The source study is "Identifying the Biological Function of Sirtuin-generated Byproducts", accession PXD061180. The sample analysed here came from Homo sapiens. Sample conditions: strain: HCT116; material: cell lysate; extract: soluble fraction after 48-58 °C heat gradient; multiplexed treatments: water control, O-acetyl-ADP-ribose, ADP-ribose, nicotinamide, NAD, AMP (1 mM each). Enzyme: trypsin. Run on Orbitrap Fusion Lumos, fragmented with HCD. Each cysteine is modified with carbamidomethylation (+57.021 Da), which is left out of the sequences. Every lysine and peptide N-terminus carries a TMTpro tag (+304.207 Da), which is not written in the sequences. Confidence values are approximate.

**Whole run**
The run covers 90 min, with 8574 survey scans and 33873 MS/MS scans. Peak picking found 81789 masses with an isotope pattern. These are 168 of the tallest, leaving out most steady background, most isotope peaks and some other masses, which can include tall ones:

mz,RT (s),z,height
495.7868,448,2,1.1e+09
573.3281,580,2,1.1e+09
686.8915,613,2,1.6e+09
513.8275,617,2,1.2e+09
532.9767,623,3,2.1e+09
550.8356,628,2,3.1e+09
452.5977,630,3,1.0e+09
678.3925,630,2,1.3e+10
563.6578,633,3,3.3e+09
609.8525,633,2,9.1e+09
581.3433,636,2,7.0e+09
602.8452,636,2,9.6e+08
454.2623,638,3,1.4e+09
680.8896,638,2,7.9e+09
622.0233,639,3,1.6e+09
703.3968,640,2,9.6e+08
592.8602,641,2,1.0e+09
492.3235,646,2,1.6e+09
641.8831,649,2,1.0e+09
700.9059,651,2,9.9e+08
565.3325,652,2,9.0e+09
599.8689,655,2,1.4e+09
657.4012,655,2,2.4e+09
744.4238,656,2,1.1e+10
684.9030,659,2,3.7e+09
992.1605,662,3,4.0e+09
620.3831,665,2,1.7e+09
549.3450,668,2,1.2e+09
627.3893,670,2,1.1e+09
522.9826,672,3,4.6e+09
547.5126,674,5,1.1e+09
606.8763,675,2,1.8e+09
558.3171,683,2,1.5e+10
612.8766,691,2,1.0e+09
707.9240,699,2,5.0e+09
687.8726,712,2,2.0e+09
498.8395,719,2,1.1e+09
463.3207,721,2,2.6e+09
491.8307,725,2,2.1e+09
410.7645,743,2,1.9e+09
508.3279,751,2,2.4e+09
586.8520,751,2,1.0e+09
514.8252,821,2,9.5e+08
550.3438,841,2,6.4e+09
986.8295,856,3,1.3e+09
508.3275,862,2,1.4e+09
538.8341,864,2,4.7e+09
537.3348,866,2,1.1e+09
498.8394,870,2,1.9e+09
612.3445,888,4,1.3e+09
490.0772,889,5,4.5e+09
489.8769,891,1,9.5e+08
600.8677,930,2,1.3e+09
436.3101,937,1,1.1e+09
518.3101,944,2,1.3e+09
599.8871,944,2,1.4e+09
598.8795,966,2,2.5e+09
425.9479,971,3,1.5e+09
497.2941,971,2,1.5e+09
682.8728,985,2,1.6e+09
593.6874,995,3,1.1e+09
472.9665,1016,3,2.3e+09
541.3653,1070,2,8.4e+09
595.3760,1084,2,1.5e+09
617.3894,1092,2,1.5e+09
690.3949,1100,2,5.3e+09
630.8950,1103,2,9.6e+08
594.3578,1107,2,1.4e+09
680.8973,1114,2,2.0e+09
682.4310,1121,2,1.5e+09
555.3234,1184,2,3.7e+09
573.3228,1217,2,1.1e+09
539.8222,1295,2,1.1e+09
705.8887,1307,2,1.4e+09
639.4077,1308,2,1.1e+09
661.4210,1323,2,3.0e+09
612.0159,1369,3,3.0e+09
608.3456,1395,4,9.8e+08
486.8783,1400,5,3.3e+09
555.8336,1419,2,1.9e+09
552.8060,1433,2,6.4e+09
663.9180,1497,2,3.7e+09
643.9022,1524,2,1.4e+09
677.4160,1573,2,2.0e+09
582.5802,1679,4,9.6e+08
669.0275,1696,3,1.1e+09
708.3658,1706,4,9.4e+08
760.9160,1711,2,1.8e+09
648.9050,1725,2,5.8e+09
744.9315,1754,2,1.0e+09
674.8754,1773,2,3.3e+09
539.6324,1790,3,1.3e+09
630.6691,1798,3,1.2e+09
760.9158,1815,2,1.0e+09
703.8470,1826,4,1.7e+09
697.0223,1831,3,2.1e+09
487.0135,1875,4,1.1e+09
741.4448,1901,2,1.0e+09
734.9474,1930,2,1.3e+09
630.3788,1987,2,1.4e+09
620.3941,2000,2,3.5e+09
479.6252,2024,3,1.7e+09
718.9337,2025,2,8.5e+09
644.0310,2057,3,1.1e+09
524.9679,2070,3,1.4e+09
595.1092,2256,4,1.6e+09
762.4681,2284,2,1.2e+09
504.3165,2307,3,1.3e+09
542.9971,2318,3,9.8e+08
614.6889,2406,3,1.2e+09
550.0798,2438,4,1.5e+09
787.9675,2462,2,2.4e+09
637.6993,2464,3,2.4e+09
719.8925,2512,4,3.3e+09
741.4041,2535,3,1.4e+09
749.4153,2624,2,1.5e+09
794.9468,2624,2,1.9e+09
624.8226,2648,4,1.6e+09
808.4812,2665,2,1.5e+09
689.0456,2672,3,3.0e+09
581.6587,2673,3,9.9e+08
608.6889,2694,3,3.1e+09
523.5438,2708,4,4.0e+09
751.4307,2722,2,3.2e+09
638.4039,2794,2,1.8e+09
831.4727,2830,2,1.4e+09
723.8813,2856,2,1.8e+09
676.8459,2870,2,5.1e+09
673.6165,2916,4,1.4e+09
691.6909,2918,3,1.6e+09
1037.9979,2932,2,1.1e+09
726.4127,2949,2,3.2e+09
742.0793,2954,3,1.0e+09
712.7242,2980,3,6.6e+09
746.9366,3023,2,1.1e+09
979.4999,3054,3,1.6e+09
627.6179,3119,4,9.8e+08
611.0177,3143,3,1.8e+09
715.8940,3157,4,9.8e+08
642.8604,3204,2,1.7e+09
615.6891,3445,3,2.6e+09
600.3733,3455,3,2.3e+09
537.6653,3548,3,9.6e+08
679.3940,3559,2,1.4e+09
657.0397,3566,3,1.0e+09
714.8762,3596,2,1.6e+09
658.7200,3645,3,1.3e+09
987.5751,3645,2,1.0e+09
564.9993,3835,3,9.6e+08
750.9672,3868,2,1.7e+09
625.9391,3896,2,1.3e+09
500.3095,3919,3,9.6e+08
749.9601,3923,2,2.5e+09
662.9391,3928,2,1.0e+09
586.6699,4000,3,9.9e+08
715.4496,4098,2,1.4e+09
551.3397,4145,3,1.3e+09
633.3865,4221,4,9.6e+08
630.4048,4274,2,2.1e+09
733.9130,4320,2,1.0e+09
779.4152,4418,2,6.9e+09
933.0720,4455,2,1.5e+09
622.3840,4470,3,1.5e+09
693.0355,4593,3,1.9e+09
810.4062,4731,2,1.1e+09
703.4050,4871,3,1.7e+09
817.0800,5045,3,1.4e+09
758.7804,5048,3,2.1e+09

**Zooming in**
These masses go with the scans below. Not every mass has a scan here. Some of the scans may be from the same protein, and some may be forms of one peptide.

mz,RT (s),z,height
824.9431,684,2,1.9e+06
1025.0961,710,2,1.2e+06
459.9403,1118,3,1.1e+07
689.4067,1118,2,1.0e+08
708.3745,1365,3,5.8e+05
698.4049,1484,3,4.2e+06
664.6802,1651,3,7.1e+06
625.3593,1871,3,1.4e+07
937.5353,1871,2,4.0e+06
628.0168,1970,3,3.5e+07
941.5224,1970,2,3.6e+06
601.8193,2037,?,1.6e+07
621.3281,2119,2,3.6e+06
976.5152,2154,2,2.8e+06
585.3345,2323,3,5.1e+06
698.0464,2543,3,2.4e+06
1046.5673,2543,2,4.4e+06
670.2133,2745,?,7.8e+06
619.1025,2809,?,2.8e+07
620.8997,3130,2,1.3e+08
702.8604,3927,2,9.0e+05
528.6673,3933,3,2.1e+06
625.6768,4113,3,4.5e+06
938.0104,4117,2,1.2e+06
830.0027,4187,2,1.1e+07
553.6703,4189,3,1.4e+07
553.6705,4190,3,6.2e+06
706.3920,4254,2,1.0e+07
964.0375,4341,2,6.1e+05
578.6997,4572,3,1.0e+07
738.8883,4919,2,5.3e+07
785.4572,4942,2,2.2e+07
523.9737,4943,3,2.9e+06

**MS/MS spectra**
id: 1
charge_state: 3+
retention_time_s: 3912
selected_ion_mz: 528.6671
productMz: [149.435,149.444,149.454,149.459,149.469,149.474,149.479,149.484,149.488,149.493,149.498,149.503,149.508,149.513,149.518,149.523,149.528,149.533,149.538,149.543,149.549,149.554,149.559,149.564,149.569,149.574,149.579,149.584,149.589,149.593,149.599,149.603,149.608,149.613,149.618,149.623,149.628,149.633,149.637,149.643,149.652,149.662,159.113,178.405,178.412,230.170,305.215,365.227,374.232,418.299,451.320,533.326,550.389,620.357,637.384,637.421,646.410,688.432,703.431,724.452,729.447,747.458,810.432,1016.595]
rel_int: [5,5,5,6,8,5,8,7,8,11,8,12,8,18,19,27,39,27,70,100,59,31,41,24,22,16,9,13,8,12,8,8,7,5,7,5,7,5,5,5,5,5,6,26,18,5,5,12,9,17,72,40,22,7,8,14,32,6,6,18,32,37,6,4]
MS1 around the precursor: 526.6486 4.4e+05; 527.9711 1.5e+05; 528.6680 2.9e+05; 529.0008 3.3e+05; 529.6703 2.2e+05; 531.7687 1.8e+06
Interpreted peaks: 451.320 is y1+, 550.389 is y2+, 637.421 is y3+, 724.452 is y4+, 418.299 is b1+, 533.326 is b2+, 646.410 is b3+, 747.458 is b4+, 729.447 is b4-H2O+, 1016.595 is b7-H2O+, 305.215 is intact tag
Best hit: IDITLSSVK, very high, 99%

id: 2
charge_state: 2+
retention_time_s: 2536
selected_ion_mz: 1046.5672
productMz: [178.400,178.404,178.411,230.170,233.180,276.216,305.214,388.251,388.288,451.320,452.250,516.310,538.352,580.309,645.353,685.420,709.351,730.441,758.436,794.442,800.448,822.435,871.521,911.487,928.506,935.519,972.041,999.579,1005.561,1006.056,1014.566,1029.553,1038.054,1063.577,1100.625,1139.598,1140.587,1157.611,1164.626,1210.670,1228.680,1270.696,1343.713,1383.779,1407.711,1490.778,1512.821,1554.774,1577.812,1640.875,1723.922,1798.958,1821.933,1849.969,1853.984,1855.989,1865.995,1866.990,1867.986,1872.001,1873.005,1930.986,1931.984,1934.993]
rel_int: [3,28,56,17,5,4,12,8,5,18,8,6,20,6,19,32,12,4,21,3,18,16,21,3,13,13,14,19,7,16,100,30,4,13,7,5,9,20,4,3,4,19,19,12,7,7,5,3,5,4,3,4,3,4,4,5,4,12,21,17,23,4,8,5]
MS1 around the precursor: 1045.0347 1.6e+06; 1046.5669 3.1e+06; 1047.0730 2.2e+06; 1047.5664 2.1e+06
Interpreted peaks: 451.320 is y1+, 538.352 is y2+, 685.420 is y3+, 800.448 is y4+, 928.506 is y5+, 1029.553 is y6+, 1157.611 is y7+, 1270.696 is y8+, 1383.779 is y9+, 1512.821 is y10+, 1640.875 is y11+, 452.250 is b1+, 580.309 is b2+, 709.351 is b3+, 822.435 is b4+, 935.519 is b5+, 1063.577 is b6+, 1164.626 is b7+, 1407.711 is b9+, 1554.774 is b10+, 911.487 is y5-NH3+, 1139.598 is y7-H2O+, 1140.587 is y7-NH3+, 516.310 is b2-CH4SO+, 645.353 is b3-CH4SO+, 758.436 is b4-CH4SO+, 871.521 is b5-CH4SO+, 999.579 is b6-CH4SO+, 1100.625 is b7-CH4SO+, 1228.680 is b8-CH4SO+, 1343.713 is b9-CH4SO+, 1490.778 is b10-CH4SO+, 1577.812 is b11-CH4SO+, 794.442 is a4+, 1014.566 is prec-CH4SO++, 1038.054 is prec-NH3++, 305.214 is intact tag
Best hit: M(ox)QELLQTQDFSK, very high, 99%

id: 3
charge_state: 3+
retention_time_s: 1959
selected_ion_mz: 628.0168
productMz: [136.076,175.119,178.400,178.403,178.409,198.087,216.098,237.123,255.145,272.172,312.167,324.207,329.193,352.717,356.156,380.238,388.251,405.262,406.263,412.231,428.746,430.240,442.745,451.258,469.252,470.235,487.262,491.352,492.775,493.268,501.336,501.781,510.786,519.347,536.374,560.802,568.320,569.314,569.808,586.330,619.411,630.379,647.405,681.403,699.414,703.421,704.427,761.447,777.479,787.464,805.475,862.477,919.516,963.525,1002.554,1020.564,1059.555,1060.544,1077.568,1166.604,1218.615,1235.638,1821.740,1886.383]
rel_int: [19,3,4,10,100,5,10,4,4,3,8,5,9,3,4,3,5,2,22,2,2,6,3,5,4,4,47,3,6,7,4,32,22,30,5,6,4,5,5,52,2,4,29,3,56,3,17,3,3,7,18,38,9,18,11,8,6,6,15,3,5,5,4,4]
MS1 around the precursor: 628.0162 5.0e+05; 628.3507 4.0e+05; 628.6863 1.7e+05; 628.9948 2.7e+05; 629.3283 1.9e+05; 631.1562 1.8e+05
Interpreted peaks: 175.119 is y1+, 272.172 is y2+, 329.193 is y3+, 430.240 is y4+, 487.262 is y5+, 586.330 is y6+, 699.414 is y7+, 862.477 is y8+, 963.525 is y9+, 1077.568 is y10+, 1235.638 is y12+, 406.263 is b1+, 519.347 is b2+, 647.405 is b3+, 704.427 is b4+, 805.475 is b5+, 919.516 is b6+, 1020.564 is b7+, 255.145 is y2-NH3+, 312.167 is y3-NH3+, 412.231 is y4-H2O+, 469.252 is y5-H2O+, 470.235 is y5-NH3+, 568.320 is y6-H2O+, 681.403 is y7-H2O+, 1059.555 is y10-H2O+, 1060.544 is y10-NH3+, 1218.615 is y12-NH3+, 501.336 is b2-H2O+, 630.379 is b3-NH3+, 787.464 is b5-H2O+, 1002.554 is b7-H2O+, 1166.604 is b8-NH3+, 491.352 is a2+, 619.411 is a3+, 777.479 is a5+, 198.087 is int. TN-H2O, 216.098 is int. TN, 136.076 is imm. Y
Best hit: TLQGTNTYLVGTGPR, very high, 99%

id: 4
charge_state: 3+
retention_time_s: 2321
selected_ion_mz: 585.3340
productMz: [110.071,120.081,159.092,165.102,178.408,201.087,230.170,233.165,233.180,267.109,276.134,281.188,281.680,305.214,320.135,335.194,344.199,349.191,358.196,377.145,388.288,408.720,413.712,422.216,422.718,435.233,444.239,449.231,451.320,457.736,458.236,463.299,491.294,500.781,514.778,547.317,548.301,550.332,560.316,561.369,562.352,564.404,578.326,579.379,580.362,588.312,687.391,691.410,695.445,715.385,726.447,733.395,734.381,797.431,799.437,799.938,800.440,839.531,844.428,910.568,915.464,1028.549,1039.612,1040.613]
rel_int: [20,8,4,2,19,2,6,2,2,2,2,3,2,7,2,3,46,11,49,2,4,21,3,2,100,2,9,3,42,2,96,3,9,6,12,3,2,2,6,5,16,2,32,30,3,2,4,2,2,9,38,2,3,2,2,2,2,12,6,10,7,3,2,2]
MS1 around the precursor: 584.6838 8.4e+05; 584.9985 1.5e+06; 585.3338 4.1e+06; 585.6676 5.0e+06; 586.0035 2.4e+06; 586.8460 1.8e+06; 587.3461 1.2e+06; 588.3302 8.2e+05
Interpreted peaks: 451.320 is y1+, 579.379 is y2+, 726.447 is y3+, 839.531 is y4+, 910.568 is y5+, 1039.612 is y6+, 491.294 is b1+, 578.326 is b2+, 715.385 is b3+, 358.196 is b3++, 844.428 is b4+, 422.718 is b4++, 915.464 is b5+, 458.236 is b5++, 1028.549 is b6+, 514.778 is b6++, 588.312 is b7++, 561.369 is y2-H2O+, 562.352 is y2-NH3+, 281.680 is y2-NH3++, 560.316 is b2-H2O+, 349.191 is b3-H2O++, 413.712 is b4-H2O++, 449.231 is b5-H2O++, 463.299 is a1+, 550.332 is a2+, 687.391 is a3+, 201.087 is int. EA, 267.109 is int. HE, 276.134 is int. FQ, 110.071 is imm. H, 120.081 is imm. F, 159.092 is imm. W, 305.214 is intact tag, 1040.613 is y6+ M+1
Best hit: WSHEALFQK, very high, 99%

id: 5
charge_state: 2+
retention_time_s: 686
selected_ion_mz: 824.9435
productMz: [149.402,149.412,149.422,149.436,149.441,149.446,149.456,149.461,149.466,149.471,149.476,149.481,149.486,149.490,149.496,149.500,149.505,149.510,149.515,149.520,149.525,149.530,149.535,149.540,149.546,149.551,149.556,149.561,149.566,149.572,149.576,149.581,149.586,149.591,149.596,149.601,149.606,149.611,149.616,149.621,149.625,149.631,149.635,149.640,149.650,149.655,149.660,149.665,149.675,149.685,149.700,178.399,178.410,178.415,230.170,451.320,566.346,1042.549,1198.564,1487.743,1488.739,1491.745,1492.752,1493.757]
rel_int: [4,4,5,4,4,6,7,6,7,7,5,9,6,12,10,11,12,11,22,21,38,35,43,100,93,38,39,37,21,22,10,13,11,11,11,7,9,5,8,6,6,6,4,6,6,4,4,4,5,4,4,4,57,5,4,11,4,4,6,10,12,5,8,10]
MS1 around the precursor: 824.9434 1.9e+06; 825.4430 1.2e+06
Interpreted peaks: 451.320 is y1+, 566.346 is y2+, 1042.549 is y7+, 1198.564 is b9+
Best hit: SSQGASNFDK, high, 90%

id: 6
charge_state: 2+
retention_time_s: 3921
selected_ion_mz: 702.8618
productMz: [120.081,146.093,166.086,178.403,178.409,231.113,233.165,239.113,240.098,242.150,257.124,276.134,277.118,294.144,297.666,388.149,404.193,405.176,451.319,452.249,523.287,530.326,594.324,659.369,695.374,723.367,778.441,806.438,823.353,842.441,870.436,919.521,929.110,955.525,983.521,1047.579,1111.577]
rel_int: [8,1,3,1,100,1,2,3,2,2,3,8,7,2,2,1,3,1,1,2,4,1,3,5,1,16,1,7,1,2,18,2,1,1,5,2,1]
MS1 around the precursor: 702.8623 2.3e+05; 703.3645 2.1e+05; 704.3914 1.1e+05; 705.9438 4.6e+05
Interpreted peaks: 166.086 is y1+, 294.144 is y2+, 452.249 is b1+, 523.287 is b2+, 594.324 is b3+, 723.367 is b4+, 870.436 is b5+, 983.521 is b6+, 1111.577 is b7+, 276.134 is y2-H2O+, 277.118 is y2-NH3+, 404.193 is y3-H2O+, 405.176 is y3-NH3+, 530.326 is b3-CH4SO+, 659.369 is b4-CH4SO+, 806.438 is b5-CH4SO+, 919.521 is b6-CH4SO+, 1047.579 is b7-CH4SO+, 695.374 is a4+, 842.441 is a5+, 955.525 is a6+, 120.081 is imm. F
Best hit: M(ox)AAEFIQQF, very high, 99%

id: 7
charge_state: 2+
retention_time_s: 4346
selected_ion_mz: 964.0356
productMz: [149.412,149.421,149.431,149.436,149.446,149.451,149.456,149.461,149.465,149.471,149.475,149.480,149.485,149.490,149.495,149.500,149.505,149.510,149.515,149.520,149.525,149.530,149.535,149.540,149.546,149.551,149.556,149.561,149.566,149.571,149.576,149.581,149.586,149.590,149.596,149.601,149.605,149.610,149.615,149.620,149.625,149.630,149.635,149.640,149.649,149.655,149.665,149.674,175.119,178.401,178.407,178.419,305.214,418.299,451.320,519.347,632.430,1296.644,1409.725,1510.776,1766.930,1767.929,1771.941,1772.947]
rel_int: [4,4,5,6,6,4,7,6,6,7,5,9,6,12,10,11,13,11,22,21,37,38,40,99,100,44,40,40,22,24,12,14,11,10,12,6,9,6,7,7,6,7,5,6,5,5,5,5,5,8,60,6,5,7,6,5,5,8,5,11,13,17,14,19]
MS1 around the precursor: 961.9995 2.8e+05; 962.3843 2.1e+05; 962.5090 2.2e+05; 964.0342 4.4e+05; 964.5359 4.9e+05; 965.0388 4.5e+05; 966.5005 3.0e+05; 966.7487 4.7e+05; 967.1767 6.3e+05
Interpreted peaks: 175.119 is y1+, 418.299 is b1+, 519.347 is b2+, 632.430 is b3+, 305.214 is intact tag
Best hit: LTIYVCQESLQLR, high, 90%

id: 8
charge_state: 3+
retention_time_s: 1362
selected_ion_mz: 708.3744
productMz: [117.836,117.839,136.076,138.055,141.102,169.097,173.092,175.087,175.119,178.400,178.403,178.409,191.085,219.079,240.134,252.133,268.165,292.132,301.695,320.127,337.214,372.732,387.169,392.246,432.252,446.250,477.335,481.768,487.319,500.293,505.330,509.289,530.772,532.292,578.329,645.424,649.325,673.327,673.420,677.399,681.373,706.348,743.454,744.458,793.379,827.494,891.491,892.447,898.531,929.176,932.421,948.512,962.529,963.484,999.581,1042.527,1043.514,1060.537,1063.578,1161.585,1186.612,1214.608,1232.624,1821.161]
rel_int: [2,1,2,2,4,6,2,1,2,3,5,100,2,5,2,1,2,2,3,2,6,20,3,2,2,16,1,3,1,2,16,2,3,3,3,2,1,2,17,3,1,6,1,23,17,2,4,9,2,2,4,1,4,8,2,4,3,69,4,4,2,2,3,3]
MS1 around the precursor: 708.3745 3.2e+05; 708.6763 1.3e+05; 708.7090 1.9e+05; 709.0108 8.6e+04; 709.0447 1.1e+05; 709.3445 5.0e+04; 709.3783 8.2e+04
Interpreted peaks: 175.119 is y1+, 649.325 is y6+, 706.348 is y7+, 793.379 is y8+, 892.447 is y9+, 963.484 is y10+, 1060.537 is y11+, 530.772 is y11++, 1161.585 is y12+, 1232.624 is y13+, 392.246 is b1+, 505.330 is b2+, 673.420 is b4+, 744.458 is b5+, 891.491 is b6+, 962.529 is b7+, 1063.578 is b8+, 1042.527 is y11-H2O+, 1043.514 is y11-NH3+, 1214.608 is y13-H2O+, 487.319 is b2-H2O+, 827.494 is b6-CH4SO+, 898.531 is b7-CH4SO+, 999.581 is b8-CH4SO+, 477.335 is a2+, 645.424 is a4+, 141.102 is int. PA-CO, 169.097 is int. PA, 173.092 is int. AT, 191.085 is int. AM(ox)-CO, 219.079 is int. AM(ox), 240.134 is int. PAA, 268.165 is int. PAV, 320.127 is int. M(ox)AT, 387.169 is int. PAAM(ox)
Best hit: SLPAAM(ox)ATPAVSGSNSVSR, very high, 99%

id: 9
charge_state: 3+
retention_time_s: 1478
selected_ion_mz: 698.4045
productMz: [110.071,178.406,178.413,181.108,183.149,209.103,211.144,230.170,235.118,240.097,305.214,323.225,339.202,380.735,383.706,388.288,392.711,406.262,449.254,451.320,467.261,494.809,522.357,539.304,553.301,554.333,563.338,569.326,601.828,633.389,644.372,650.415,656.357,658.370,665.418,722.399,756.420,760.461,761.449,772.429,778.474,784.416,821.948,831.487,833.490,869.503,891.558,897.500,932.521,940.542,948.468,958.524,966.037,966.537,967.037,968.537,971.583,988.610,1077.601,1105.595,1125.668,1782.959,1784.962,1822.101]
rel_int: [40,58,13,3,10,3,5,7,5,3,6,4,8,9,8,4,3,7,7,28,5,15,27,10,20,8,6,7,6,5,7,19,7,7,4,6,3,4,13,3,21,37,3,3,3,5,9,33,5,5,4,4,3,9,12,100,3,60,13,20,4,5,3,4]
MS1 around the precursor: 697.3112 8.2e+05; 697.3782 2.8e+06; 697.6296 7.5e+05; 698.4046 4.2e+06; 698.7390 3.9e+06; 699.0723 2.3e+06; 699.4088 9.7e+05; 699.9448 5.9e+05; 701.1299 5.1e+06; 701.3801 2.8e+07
Interpreted peaks: 451.320 is y1+, 522.357 is y2+, 650.415 is y3+, 778.474 is y4+, 891.558 is y5+, 988.610 is y6+, 494.809 is y6++, 1125.668 is y7+, 563.338 is y7++, 406.262 is b1+, 569.326 is b2+, 656.357 is b3+, 784.416 is b4+, 897.500 is b5+, 968.537 is b6+, 1105.595 is b7+, 553.301 is b7++, 601.828 is b8++, 658.370 is b9++, 722.399 is b10++, 821.948 is b12++, 633.389 is y3-NH3+, 760.461 is y4-H2O+, 761.449 is y4-NH3+, 971.583 is y6-NH3+, 756.420 is a4+, 869.503 is a5+, 940.542 is a6+, 1077.601 is a7+, 181.108 is int. AH-CO, 183.149 is int. PI-CO, 209.103 is int. AH, 211.144 is int. PI, 235.118 is int. HP, 339.202 is int. PIQ, 467.261 is int. PIQQ, 110.071 is imm. H, 305.214 is intact tag
Best hit: TYSQLAHPIQQAK, very high, 99%

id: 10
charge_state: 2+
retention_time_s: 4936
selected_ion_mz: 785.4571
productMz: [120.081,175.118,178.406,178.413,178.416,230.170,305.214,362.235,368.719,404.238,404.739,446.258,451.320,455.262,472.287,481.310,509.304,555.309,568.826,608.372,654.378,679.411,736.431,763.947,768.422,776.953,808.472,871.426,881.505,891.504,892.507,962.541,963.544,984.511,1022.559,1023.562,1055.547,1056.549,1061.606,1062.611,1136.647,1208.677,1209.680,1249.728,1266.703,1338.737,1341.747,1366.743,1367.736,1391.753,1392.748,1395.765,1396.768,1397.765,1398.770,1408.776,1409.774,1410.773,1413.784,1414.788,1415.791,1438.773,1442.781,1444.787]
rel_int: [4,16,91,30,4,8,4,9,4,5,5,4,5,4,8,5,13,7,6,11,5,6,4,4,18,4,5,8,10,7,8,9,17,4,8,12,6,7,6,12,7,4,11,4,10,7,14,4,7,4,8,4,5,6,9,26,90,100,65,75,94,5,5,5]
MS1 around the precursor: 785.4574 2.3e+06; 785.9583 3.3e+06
Interpreted peaks: 175.118 is y1+, 891.504 is y8+, 446.258 is y8++, 962.541 is y9+, 1061.606 is y10+, 1208.677 is y11+, 362.235 is b1+, 509.304 is b2+, 608.372 is b3+, 679.411 is b4+, 736.431 is b5+, 1022.559 is b8+, 481.310 is a2+, 120.081 is imm. F, 305.214 is intact tag, 892.507 is y8+ M+1
Best hit: GFVAGATNILFR, high, 90%

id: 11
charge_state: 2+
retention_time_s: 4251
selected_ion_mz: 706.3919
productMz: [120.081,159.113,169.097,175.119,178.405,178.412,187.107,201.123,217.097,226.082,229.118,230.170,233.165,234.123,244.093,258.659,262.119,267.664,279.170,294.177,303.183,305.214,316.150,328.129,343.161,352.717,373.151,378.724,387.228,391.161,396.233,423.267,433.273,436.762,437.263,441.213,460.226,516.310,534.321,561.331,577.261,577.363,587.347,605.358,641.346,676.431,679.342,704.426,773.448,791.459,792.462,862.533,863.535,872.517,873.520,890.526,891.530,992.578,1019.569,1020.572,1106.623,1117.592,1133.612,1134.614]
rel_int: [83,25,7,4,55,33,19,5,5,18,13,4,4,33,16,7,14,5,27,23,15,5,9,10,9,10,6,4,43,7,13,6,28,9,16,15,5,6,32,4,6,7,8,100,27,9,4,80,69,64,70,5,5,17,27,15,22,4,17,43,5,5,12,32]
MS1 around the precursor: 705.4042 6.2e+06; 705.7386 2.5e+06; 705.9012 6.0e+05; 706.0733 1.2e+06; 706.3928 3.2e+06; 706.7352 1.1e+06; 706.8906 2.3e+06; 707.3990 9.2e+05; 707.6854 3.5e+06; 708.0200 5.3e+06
Interpreted peaks: 279.170 is y2+, 433.273 is b1+, 534.321 is b2+, 605.358 is b3+, 704.426 is b4+, 791.459 is b5+, 890.526 is b6+, 1019.569 is b7+, 1133.612 is b8+, 516.310 is b2-H2O+, 587.347 is b3-H2O+, 773.448 is b5-H2O+, 872.517 is b6-H2O+, 577.363 is a3+, 676.431 is a4+, 862.533 is a6+, 159.113 is int. VS-CO, 169.097 is int. VS-H2O, 187.107 is int. VS, 201.123 is int. VE-CO, 226.082 is int. EN-H2O, 229.118 is int. VE, 234.123 is int. NF-CO, 244.093 is int. EN, 262.119 is int. NF, 316.150 is int. SVE, 343.161 is int. VEN, 373.151 is int. ENF-H2O, 391.161 is int. ENF, 120.081 is imm. F, 305.214 is intact tag
Best hit: QTAVSVENFI, very high, 99%

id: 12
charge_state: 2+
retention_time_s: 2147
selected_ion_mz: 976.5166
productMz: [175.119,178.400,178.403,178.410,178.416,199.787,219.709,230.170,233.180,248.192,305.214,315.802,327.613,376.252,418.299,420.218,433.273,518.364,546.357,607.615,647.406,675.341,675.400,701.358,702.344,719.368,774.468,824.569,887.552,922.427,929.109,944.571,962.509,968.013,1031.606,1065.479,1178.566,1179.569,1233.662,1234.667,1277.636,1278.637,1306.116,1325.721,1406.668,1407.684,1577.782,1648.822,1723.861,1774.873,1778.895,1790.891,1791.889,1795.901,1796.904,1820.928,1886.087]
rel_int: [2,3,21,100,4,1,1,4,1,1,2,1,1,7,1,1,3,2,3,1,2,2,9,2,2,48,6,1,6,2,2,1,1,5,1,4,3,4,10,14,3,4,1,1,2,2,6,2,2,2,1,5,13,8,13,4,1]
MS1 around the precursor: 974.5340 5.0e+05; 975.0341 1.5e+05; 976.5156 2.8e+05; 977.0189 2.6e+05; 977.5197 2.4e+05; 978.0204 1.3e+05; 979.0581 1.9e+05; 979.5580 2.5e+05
Interpreted peaks: 175.119 is y1+, 420.218 is y4+, 719.368 is y7+, 1065.479 is y11+, 1178.566 is y12+, 1277.636 is y13+, 1406.668 is y14+, 376.252 is b1+, 433.273 is b2+, 546.357 is b3+, 675.400 is b4+, 774.468 is b5+, 887.552 is b6+, 944.571 is b7+, 1031.606 is b8+, 1233.662 is b10+, 701.358 is y7-H2O+, 702.344 is y7-NH3+, 518.364 is a3+, 647.406 is a4+, 305.214 is intact tag, 1179.569 is y12+ M+1, 1234.667 is b10+ M+1, 1278.637 is y13+ M+1, 1407.684 is y14+ M+1
Best hit: AGLEVLGSSDPTTSASR, very high, 99%

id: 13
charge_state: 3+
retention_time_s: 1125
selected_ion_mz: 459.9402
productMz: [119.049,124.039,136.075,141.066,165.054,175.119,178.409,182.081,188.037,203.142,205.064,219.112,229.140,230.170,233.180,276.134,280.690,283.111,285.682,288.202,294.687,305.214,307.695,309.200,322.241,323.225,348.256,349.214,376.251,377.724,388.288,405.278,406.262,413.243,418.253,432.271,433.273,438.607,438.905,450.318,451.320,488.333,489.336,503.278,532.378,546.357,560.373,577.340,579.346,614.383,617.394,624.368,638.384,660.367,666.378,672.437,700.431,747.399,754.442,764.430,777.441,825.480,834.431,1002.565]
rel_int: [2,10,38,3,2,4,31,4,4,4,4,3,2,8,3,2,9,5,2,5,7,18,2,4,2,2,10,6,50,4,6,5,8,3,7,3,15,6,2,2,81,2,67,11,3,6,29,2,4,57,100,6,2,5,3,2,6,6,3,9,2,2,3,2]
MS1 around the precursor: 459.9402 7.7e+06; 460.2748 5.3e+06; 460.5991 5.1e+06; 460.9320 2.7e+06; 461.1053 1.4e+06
Interpreted peaks: 451.320 is y1+, 614.383 is y2+, 307.695 is y2++, 1002.565 is y6+, 376.251 is b1+, 489.336 is b2+, 560.373 is b3+, 617.394 is b4+, 764.430 is b5+, 754.442 is y4-CH4SO+, 825.480 is y5-CH4SO+, 700.431 is b5-CH4SO+, 348.256 is a1+, 532.378 is a3+, 438.607 is prec-CH4SO+++, 205.064 is int. GM(ox), 136.075 is imm. Y, 305.214 is intact tag
Best hit: AIAGM(ox)YK, very high, 99%

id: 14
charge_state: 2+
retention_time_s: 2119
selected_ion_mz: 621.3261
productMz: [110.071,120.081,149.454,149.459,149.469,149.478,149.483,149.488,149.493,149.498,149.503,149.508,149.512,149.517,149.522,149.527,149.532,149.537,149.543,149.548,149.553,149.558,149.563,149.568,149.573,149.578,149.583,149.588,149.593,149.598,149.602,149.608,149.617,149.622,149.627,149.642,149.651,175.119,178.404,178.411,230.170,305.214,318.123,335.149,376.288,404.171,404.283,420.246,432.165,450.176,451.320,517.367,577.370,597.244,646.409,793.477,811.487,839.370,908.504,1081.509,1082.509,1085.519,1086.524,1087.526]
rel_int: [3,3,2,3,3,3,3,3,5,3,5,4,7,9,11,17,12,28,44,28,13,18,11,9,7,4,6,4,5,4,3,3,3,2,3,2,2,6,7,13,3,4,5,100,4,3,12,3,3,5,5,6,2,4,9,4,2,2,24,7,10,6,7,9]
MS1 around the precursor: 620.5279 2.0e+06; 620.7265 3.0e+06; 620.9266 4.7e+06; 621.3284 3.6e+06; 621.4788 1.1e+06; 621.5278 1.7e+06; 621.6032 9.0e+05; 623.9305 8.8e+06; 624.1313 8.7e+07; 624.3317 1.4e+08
Interpreted peaks: nothing assigned
Best hit: no reliable match

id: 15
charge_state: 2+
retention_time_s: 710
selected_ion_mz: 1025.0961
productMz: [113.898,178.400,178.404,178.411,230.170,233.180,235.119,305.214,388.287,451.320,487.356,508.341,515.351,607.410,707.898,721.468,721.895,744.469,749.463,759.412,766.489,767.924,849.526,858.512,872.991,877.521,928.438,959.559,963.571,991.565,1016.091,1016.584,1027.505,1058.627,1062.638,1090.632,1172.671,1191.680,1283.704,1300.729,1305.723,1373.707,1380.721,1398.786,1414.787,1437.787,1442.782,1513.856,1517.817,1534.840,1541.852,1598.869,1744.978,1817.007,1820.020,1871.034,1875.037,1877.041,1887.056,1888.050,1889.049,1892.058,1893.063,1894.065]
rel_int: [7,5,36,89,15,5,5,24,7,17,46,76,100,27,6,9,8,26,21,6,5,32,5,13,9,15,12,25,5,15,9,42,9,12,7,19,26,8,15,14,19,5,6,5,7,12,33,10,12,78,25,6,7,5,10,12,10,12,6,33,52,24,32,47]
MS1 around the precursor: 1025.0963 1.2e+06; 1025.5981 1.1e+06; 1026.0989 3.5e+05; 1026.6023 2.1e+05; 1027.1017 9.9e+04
Interpreted peaks: 451.320 is y1+, 508.341 is y2+, 607.410 is y3+, 744.469 is y4+, 858.512 is y5+, 959.559 is y6+, 1058.627 is y7+, 1172.671 is y8+, 1300.729 is y9+, 1437.787 is y10+, 1534.840 is y11+, 767.924 is y11++, 515.351 is b2+, 749.463 is b4+, 877.521 is b5+, 991.565 is b6+, 1090.632 is b7+, 1191.680 is b8+, 1305.723 is b9+, 1442.782 is b10+, 721.895 is b10++, 1541.852 is b11+, 1598.869 is b12+, 1283.704 is y9-NH3+, 1517.817 is y11-NH3+, 759.412 is y11-NH3++, 487.356 is a2+, 721.468 is a4+, 849.526 is a5+, 963.571 is a6+, 1062.638 is a7+, 1414.787 is a10+, 1513.856 is a11+, 1016.091 is prec-H2O++, 1016.584 is prec-NH3++, 235.119 is int. PH, 305.214 is intact tag
Best hit: PLPHQNVTNHVGK, very high, 99%

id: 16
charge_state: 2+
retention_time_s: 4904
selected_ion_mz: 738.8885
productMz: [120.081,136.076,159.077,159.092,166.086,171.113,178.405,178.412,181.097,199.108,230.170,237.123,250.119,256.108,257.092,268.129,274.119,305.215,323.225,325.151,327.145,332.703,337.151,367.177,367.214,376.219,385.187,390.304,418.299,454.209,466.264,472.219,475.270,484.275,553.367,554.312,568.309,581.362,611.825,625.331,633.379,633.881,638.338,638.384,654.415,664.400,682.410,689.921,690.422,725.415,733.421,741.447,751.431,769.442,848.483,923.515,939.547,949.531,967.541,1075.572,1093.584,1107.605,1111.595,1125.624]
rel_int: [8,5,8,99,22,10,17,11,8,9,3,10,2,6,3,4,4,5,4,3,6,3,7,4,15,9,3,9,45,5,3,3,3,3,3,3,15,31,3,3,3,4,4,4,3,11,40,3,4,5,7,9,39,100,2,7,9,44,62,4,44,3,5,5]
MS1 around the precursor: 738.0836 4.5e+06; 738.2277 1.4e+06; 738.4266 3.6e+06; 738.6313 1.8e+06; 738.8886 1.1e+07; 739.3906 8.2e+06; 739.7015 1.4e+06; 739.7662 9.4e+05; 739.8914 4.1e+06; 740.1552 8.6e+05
Interpreted peaks: 166.086 is y1+, 237.123 is y2+, 418.299 is b1+, 581.362 is b2+, 682.410 is b3+, 769.442 is b4+, 967.541 is b6+, 664.400 is b3-H2O+, 751.431 is b4-H2O+, 848.483 is b5-H2O+, 949.531 is b6-H2O+, 390.304 is a1+, 553.367 is a2+, 654.415 is a3+, 741.447 is a4+, 939.547 is a6+, 159.077 is int. SA, 171.113 is int. PT-CO, 181.097 is int. PT-H2O, 199.108 is int. PT, 256.108 is int. WS-H2O, 274.119 is int. WS, 367.177 is int. PTW-H2O, 385.187 is int. PTW, 472.219 is int. SPTW, 120.081 is imm. F, 136.076 is imm. Y, 159.092 is imm. W, 305.215 is intact tag
Best hit: IYTSPTWSAF, very high, 99%

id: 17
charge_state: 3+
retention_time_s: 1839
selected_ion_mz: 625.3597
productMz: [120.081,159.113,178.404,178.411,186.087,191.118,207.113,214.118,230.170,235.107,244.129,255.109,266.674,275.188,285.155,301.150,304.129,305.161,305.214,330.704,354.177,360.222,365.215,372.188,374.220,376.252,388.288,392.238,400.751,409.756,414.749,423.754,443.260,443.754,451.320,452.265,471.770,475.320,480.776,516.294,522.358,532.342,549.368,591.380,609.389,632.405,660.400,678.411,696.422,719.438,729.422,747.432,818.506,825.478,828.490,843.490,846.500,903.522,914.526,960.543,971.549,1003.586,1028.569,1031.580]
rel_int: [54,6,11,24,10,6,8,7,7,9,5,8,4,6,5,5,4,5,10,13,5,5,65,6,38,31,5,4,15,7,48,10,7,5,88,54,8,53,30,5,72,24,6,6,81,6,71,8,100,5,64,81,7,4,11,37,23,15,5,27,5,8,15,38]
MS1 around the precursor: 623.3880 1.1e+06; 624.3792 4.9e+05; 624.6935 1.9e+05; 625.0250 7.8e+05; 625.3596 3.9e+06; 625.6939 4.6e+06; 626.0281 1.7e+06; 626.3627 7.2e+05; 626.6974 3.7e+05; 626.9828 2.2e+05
Interpreted peaks: 451.320 is y1+, 522.358 is y2+, 609.389 is y3+, 696.422 is y4+, 843.490 is y5+, 914.526 is y6+, 971.549 is y7+, 1028.569 is y8+, 376.252 is b1+, 475.320 is b2+, 532.342 is b3+, 660.400 is b4+, 747.432 is b5+, 846.500 is b6+, 903.522 is b7+, 960.543 is b8+, 1031.580 is b9+, 591.380 is y3-H2O+, 678.411 is y4-H2O+, 825.478 is y5-H2O+, 729.422 is b5-H2O+, 828.490 is b6-H2O+, 632.405 is a4+, 719.438 is a5+, 818.506 is a6+, 1003.586 is a9+, 186.087 is int. GQ, 207.113 is int. FS-CO, 214.118 is int. VGG, 235.107 is int. FS, 244.129 is int. SVG, 285.155 is int. VGQ, 301.150 is int. SVGG, 372.188 is int. VGQS, 120.081 is imm. F, 305.214 is intact tag
Best hit: AVGQSVGGAFSSAK, very high, 99%

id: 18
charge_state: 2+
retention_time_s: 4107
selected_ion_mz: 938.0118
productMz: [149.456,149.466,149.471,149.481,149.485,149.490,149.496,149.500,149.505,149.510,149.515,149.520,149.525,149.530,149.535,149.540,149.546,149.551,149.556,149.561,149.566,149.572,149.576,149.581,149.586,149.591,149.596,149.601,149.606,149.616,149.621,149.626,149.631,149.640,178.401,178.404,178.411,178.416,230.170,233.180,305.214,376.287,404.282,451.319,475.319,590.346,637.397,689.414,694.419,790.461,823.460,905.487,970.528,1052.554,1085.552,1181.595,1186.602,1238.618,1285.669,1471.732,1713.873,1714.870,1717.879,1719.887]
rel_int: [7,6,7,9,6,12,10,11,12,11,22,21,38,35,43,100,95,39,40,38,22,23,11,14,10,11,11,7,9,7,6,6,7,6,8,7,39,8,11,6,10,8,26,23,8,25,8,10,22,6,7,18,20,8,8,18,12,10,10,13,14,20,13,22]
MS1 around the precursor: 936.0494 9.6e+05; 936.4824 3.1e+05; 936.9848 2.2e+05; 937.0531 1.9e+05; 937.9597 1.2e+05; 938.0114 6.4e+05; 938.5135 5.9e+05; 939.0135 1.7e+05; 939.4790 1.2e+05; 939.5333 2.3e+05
Interpreted peaks: 451.319 is y1+, 637.397 is y2+, 694.419 is y3+, 823.460 is y4+, 970.528 is y5+, 1085.552 is y6+, 1186.602 is y7+, 1285.669 is y8+, 1471.732 is y10+, 404.282 is b1+, 475.319 is b2+, 590.346 is b3+, 689.414 is b4+, 790.461 is b5+, 905.487 is b6+, 1052.554 is b7+, 1181.595 is b8+, 1238.618 is b9+, 376.287 is a1+, 305.214 is intact tag
Best hit: VADVTDFEGWK, very high, 99%

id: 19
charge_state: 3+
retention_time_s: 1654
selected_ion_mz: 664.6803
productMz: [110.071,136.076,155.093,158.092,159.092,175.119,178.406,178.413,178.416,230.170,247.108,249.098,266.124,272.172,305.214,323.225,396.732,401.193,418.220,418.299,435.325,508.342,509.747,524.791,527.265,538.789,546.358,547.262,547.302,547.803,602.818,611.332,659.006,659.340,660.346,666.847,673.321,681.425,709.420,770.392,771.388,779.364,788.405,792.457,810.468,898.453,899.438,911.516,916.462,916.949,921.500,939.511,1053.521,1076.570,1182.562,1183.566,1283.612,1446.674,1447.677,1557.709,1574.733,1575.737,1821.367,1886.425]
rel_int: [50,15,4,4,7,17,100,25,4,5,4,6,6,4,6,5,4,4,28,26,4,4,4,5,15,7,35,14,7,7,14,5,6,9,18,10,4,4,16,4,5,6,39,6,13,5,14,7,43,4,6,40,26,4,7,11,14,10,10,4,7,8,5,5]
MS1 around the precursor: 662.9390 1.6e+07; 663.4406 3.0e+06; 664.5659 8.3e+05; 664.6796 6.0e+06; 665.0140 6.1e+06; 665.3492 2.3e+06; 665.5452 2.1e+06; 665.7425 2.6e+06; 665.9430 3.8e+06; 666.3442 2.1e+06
Interpreted peaks: 175.119 is y1+, 418.220 is y3+, 547.262 is y4+, 660.346 is y5+, 788.405 is y6+, 916.462 is y7+, 1053.521 is y8+, 527.265 is y8++, 1182.562 is y9+, 1283.612 is y10+, 1446.674 is y11+, 1574.733 is y12+, 418.299 is b1+, 546.358 is b2+, 709.420 is b3+, 810.468 is b4+, 939.511 is b5+, 1076.570 is b6+, 538.789 is b6++, 602.818 is b7++, 666.847 is b8++, 158.092 is y1-NH3+, 401.193 is y3-NH3+, 770.392 is y6-H2O+, 898.453 is y7-H2O+, 899.438 is y7-NH3+, 1557.709 is y12-NH3+, 779.364 is y12-NH3++, 792.457 is b4-H2O+, 921.500 is b5-H2O+, 681.425 is a3+, 911.516 is a5+, 659.006 is prec-NH3+++, 266.124 is int. HQ, 110.071 is imm. H, 136.076 is imm. Y, 159.092 is imm. W, 305.214 is intact tag, 659.340 is prec-NH3+++ M+1, 1447.677 is y11+ M+1, 1575.737 is y12+ M+1
Best hit: LQYTEHQQLEGWR, very high, 99%

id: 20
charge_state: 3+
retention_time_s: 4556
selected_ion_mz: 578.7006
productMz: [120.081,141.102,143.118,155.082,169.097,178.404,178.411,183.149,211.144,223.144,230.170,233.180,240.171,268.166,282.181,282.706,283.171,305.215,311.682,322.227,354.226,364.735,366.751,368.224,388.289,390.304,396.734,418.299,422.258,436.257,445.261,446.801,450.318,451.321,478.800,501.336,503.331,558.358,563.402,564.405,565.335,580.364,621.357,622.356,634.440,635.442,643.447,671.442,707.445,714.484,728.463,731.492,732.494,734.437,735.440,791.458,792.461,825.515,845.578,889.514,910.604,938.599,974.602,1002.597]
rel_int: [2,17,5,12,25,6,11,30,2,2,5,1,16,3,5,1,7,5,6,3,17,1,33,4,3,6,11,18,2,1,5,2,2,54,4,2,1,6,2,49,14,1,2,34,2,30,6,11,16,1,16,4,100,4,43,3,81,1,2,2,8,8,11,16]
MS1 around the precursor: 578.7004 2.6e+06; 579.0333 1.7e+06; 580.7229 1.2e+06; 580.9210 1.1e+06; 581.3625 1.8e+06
Interpreted peaks: 451.321 is y1+, 564.405 is y2+, 282.706 is y2++, 635.442 is y3+, 732.494 is y4+, 366.751 is y4++, 845.578 is y5+, 418.299 is b1+, 565.335 is b2+, 622.356 is b3+, 735.440 is b4+, 792.461 is b5+, 889.514 is b6+, 1002.597 is b7+, 714.484 is y4-H2O+, 501.336 is b2-CH4SO+, 558.358 is b3-CH4SO+, 671.442 is b4-CH4SO+, 728.463 is b5-CH4SO+, 825.515 is b6-CH4SO+, 938.599 is b7-CH4SO+, 390.304 is a1+, 707.445 is a4+, 974.602 is a7+, 141.102 is int. PA-CO, 155.082 is int. GP, 169.097 is int. PA, 183.149 is int. PI-CO, 211.144 is int. PI, 268.166 is int. IGP, 282.181 is int. IPA, 305.215 is intact tag
Best hit: IM(ox)GIGPIPAIK, very high, 99%

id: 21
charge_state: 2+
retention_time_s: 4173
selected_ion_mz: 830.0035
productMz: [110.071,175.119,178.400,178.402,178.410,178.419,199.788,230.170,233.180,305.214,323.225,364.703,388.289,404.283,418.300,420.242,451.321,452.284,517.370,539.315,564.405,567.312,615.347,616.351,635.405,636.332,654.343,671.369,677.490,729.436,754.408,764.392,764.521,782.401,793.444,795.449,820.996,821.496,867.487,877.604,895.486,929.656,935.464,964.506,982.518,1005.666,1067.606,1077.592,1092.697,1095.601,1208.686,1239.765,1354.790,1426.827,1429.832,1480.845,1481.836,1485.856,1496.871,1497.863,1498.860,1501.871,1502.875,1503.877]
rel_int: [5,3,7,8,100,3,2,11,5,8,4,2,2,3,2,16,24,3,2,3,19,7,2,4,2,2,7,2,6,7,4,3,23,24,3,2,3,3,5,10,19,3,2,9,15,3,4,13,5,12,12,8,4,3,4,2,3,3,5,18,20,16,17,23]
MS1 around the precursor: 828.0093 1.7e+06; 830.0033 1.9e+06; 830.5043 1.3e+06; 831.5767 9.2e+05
Interpreted peaks: 451.321 is y1+, 564.405 is y2+, 677.490 is y3+, 764.521 is y4+, 877.604 is y5+, 1005.666 is y6+, 1092.697 is y7+, 1239.765 is y8+, 420.242 is b1+, 567.312 is b2+, 654.343 is b3+, 782.401 is b4+, 895.486 is b5+, 982.518 is b6+, 1095.601 is b7+, 1208.686 is b8+, 636.332 is b3-H2O+, 764.392 is b4-H2O+, 964.506 is b6-H2O+, 1077.592 is b7-H2O+, 539.315 is a2+, 754.408 is a4+, 867.487 is a5+, 1067.606 is a7+, 820.996 is prec-H2O++, 821.496 is prec-NH3++, 305.214 is intact tag
Best hit: DFSQISILK, very high, 99%

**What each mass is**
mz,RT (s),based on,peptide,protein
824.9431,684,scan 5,SSQGASNFDK,WAPL
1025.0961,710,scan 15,PLPHQNVTNHVGK,WAPL
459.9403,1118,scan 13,AIAGM(ox)YK,PRRC1
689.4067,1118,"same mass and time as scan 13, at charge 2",AIAGM(ox)YK,PRRC1
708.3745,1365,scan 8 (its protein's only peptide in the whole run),SLPAAM(ox)ATPAVSGSNSVSR,RTL10 (rests on one peptide)
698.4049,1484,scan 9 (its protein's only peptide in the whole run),TYSQLAHPIQQAK,TIMM44 (rests on one peptide)
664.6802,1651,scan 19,LQYTEHQQLEGWR,TFCP2 (or a close relative)
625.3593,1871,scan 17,AVGQSVGGAFSSAK,AVL9
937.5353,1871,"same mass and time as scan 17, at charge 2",AVGQSVGGAFSSAK,AVL9
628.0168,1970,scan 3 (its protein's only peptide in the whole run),TLQGTNTYLVGTGPR,LACTB2 (rests on one peptide)
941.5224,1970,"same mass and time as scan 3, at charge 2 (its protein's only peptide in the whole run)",TLQGTNTYLVGTGPR,LACTB2 (rests on one peptide)
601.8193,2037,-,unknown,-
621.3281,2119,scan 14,unknown,-
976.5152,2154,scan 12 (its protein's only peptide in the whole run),AGLEVLGSSDPTTSASR,DLGAP5 (rests on one peptide)
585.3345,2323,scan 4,WSHEALFQK,LGALS3BP
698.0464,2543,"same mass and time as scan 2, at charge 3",M(ox)QELLQTQDFSK,EHD1
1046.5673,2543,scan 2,M(ox)QELLQTQDFSK,EHD1
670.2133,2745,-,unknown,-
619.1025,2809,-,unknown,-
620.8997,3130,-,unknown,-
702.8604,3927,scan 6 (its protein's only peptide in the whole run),M(ox)AAEFIQQF,NSF (rests on one peptide)
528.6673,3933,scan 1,IDITLSSVK,LGALS3BP
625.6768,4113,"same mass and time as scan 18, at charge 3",VADVTDFEGWK,LGALS3BP
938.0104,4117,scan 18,VADVTDFEGWK,LGALS3BP
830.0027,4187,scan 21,DFSQISILK,AVL9
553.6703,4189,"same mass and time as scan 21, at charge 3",DFSQISILK,AVL9
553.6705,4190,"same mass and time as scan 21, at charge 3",DFSQISILK,AVL9
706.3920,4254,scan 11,QTAVSVENFI,PRRC1
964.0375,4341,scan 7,LTIYVCQESLQLR,TFCP2
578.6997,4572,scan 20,IM(ox)GIGPIPAIK,ACAT2
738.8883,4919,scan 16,IYTSPTWSAF,LGALS3BP
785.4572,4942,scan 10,GFVAGATNILFR,AVL9
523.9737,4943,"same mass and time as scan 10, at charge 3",GFVAGATNILFR,AVL9

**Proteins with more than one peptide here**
- Scans 1, 4, 16 and 18: 4 peptides of Galectin-3-binding protein (LGALS3BP, Q08380). These scans cover residues 217-225, 367-375, 408-417 and 531-541 of its 585 residues.
- Scans 5 and 15: 2 peptides of Wings apart-like protein homolog (WAPL, Q7Z5K2). These scans cover residues 304-313 and 912-924 of its 1190 residues.
- Scans 7 and 19: 2 peptides of Alpha-globin transcription factor CP2 (TFCP2, Q12800). These scans cover residues 129-141 and 390-402 of its 502 residues. 1 of the peptides could also come from a close relative.
- Scans 10, 17 and 21: 3 peptides of Late secretory pathway protein AVL9 homolog (AVL9, Q8NBF6). These scans cover residues 146-154, 428-439 and 609-622 of its 648 residues.
- Scans 11 and 13: 2 peptides of Protein PRRC1 (PRRC1, Q96M27). These scans cover residues 326-335 and 431-437 of its 445 residues.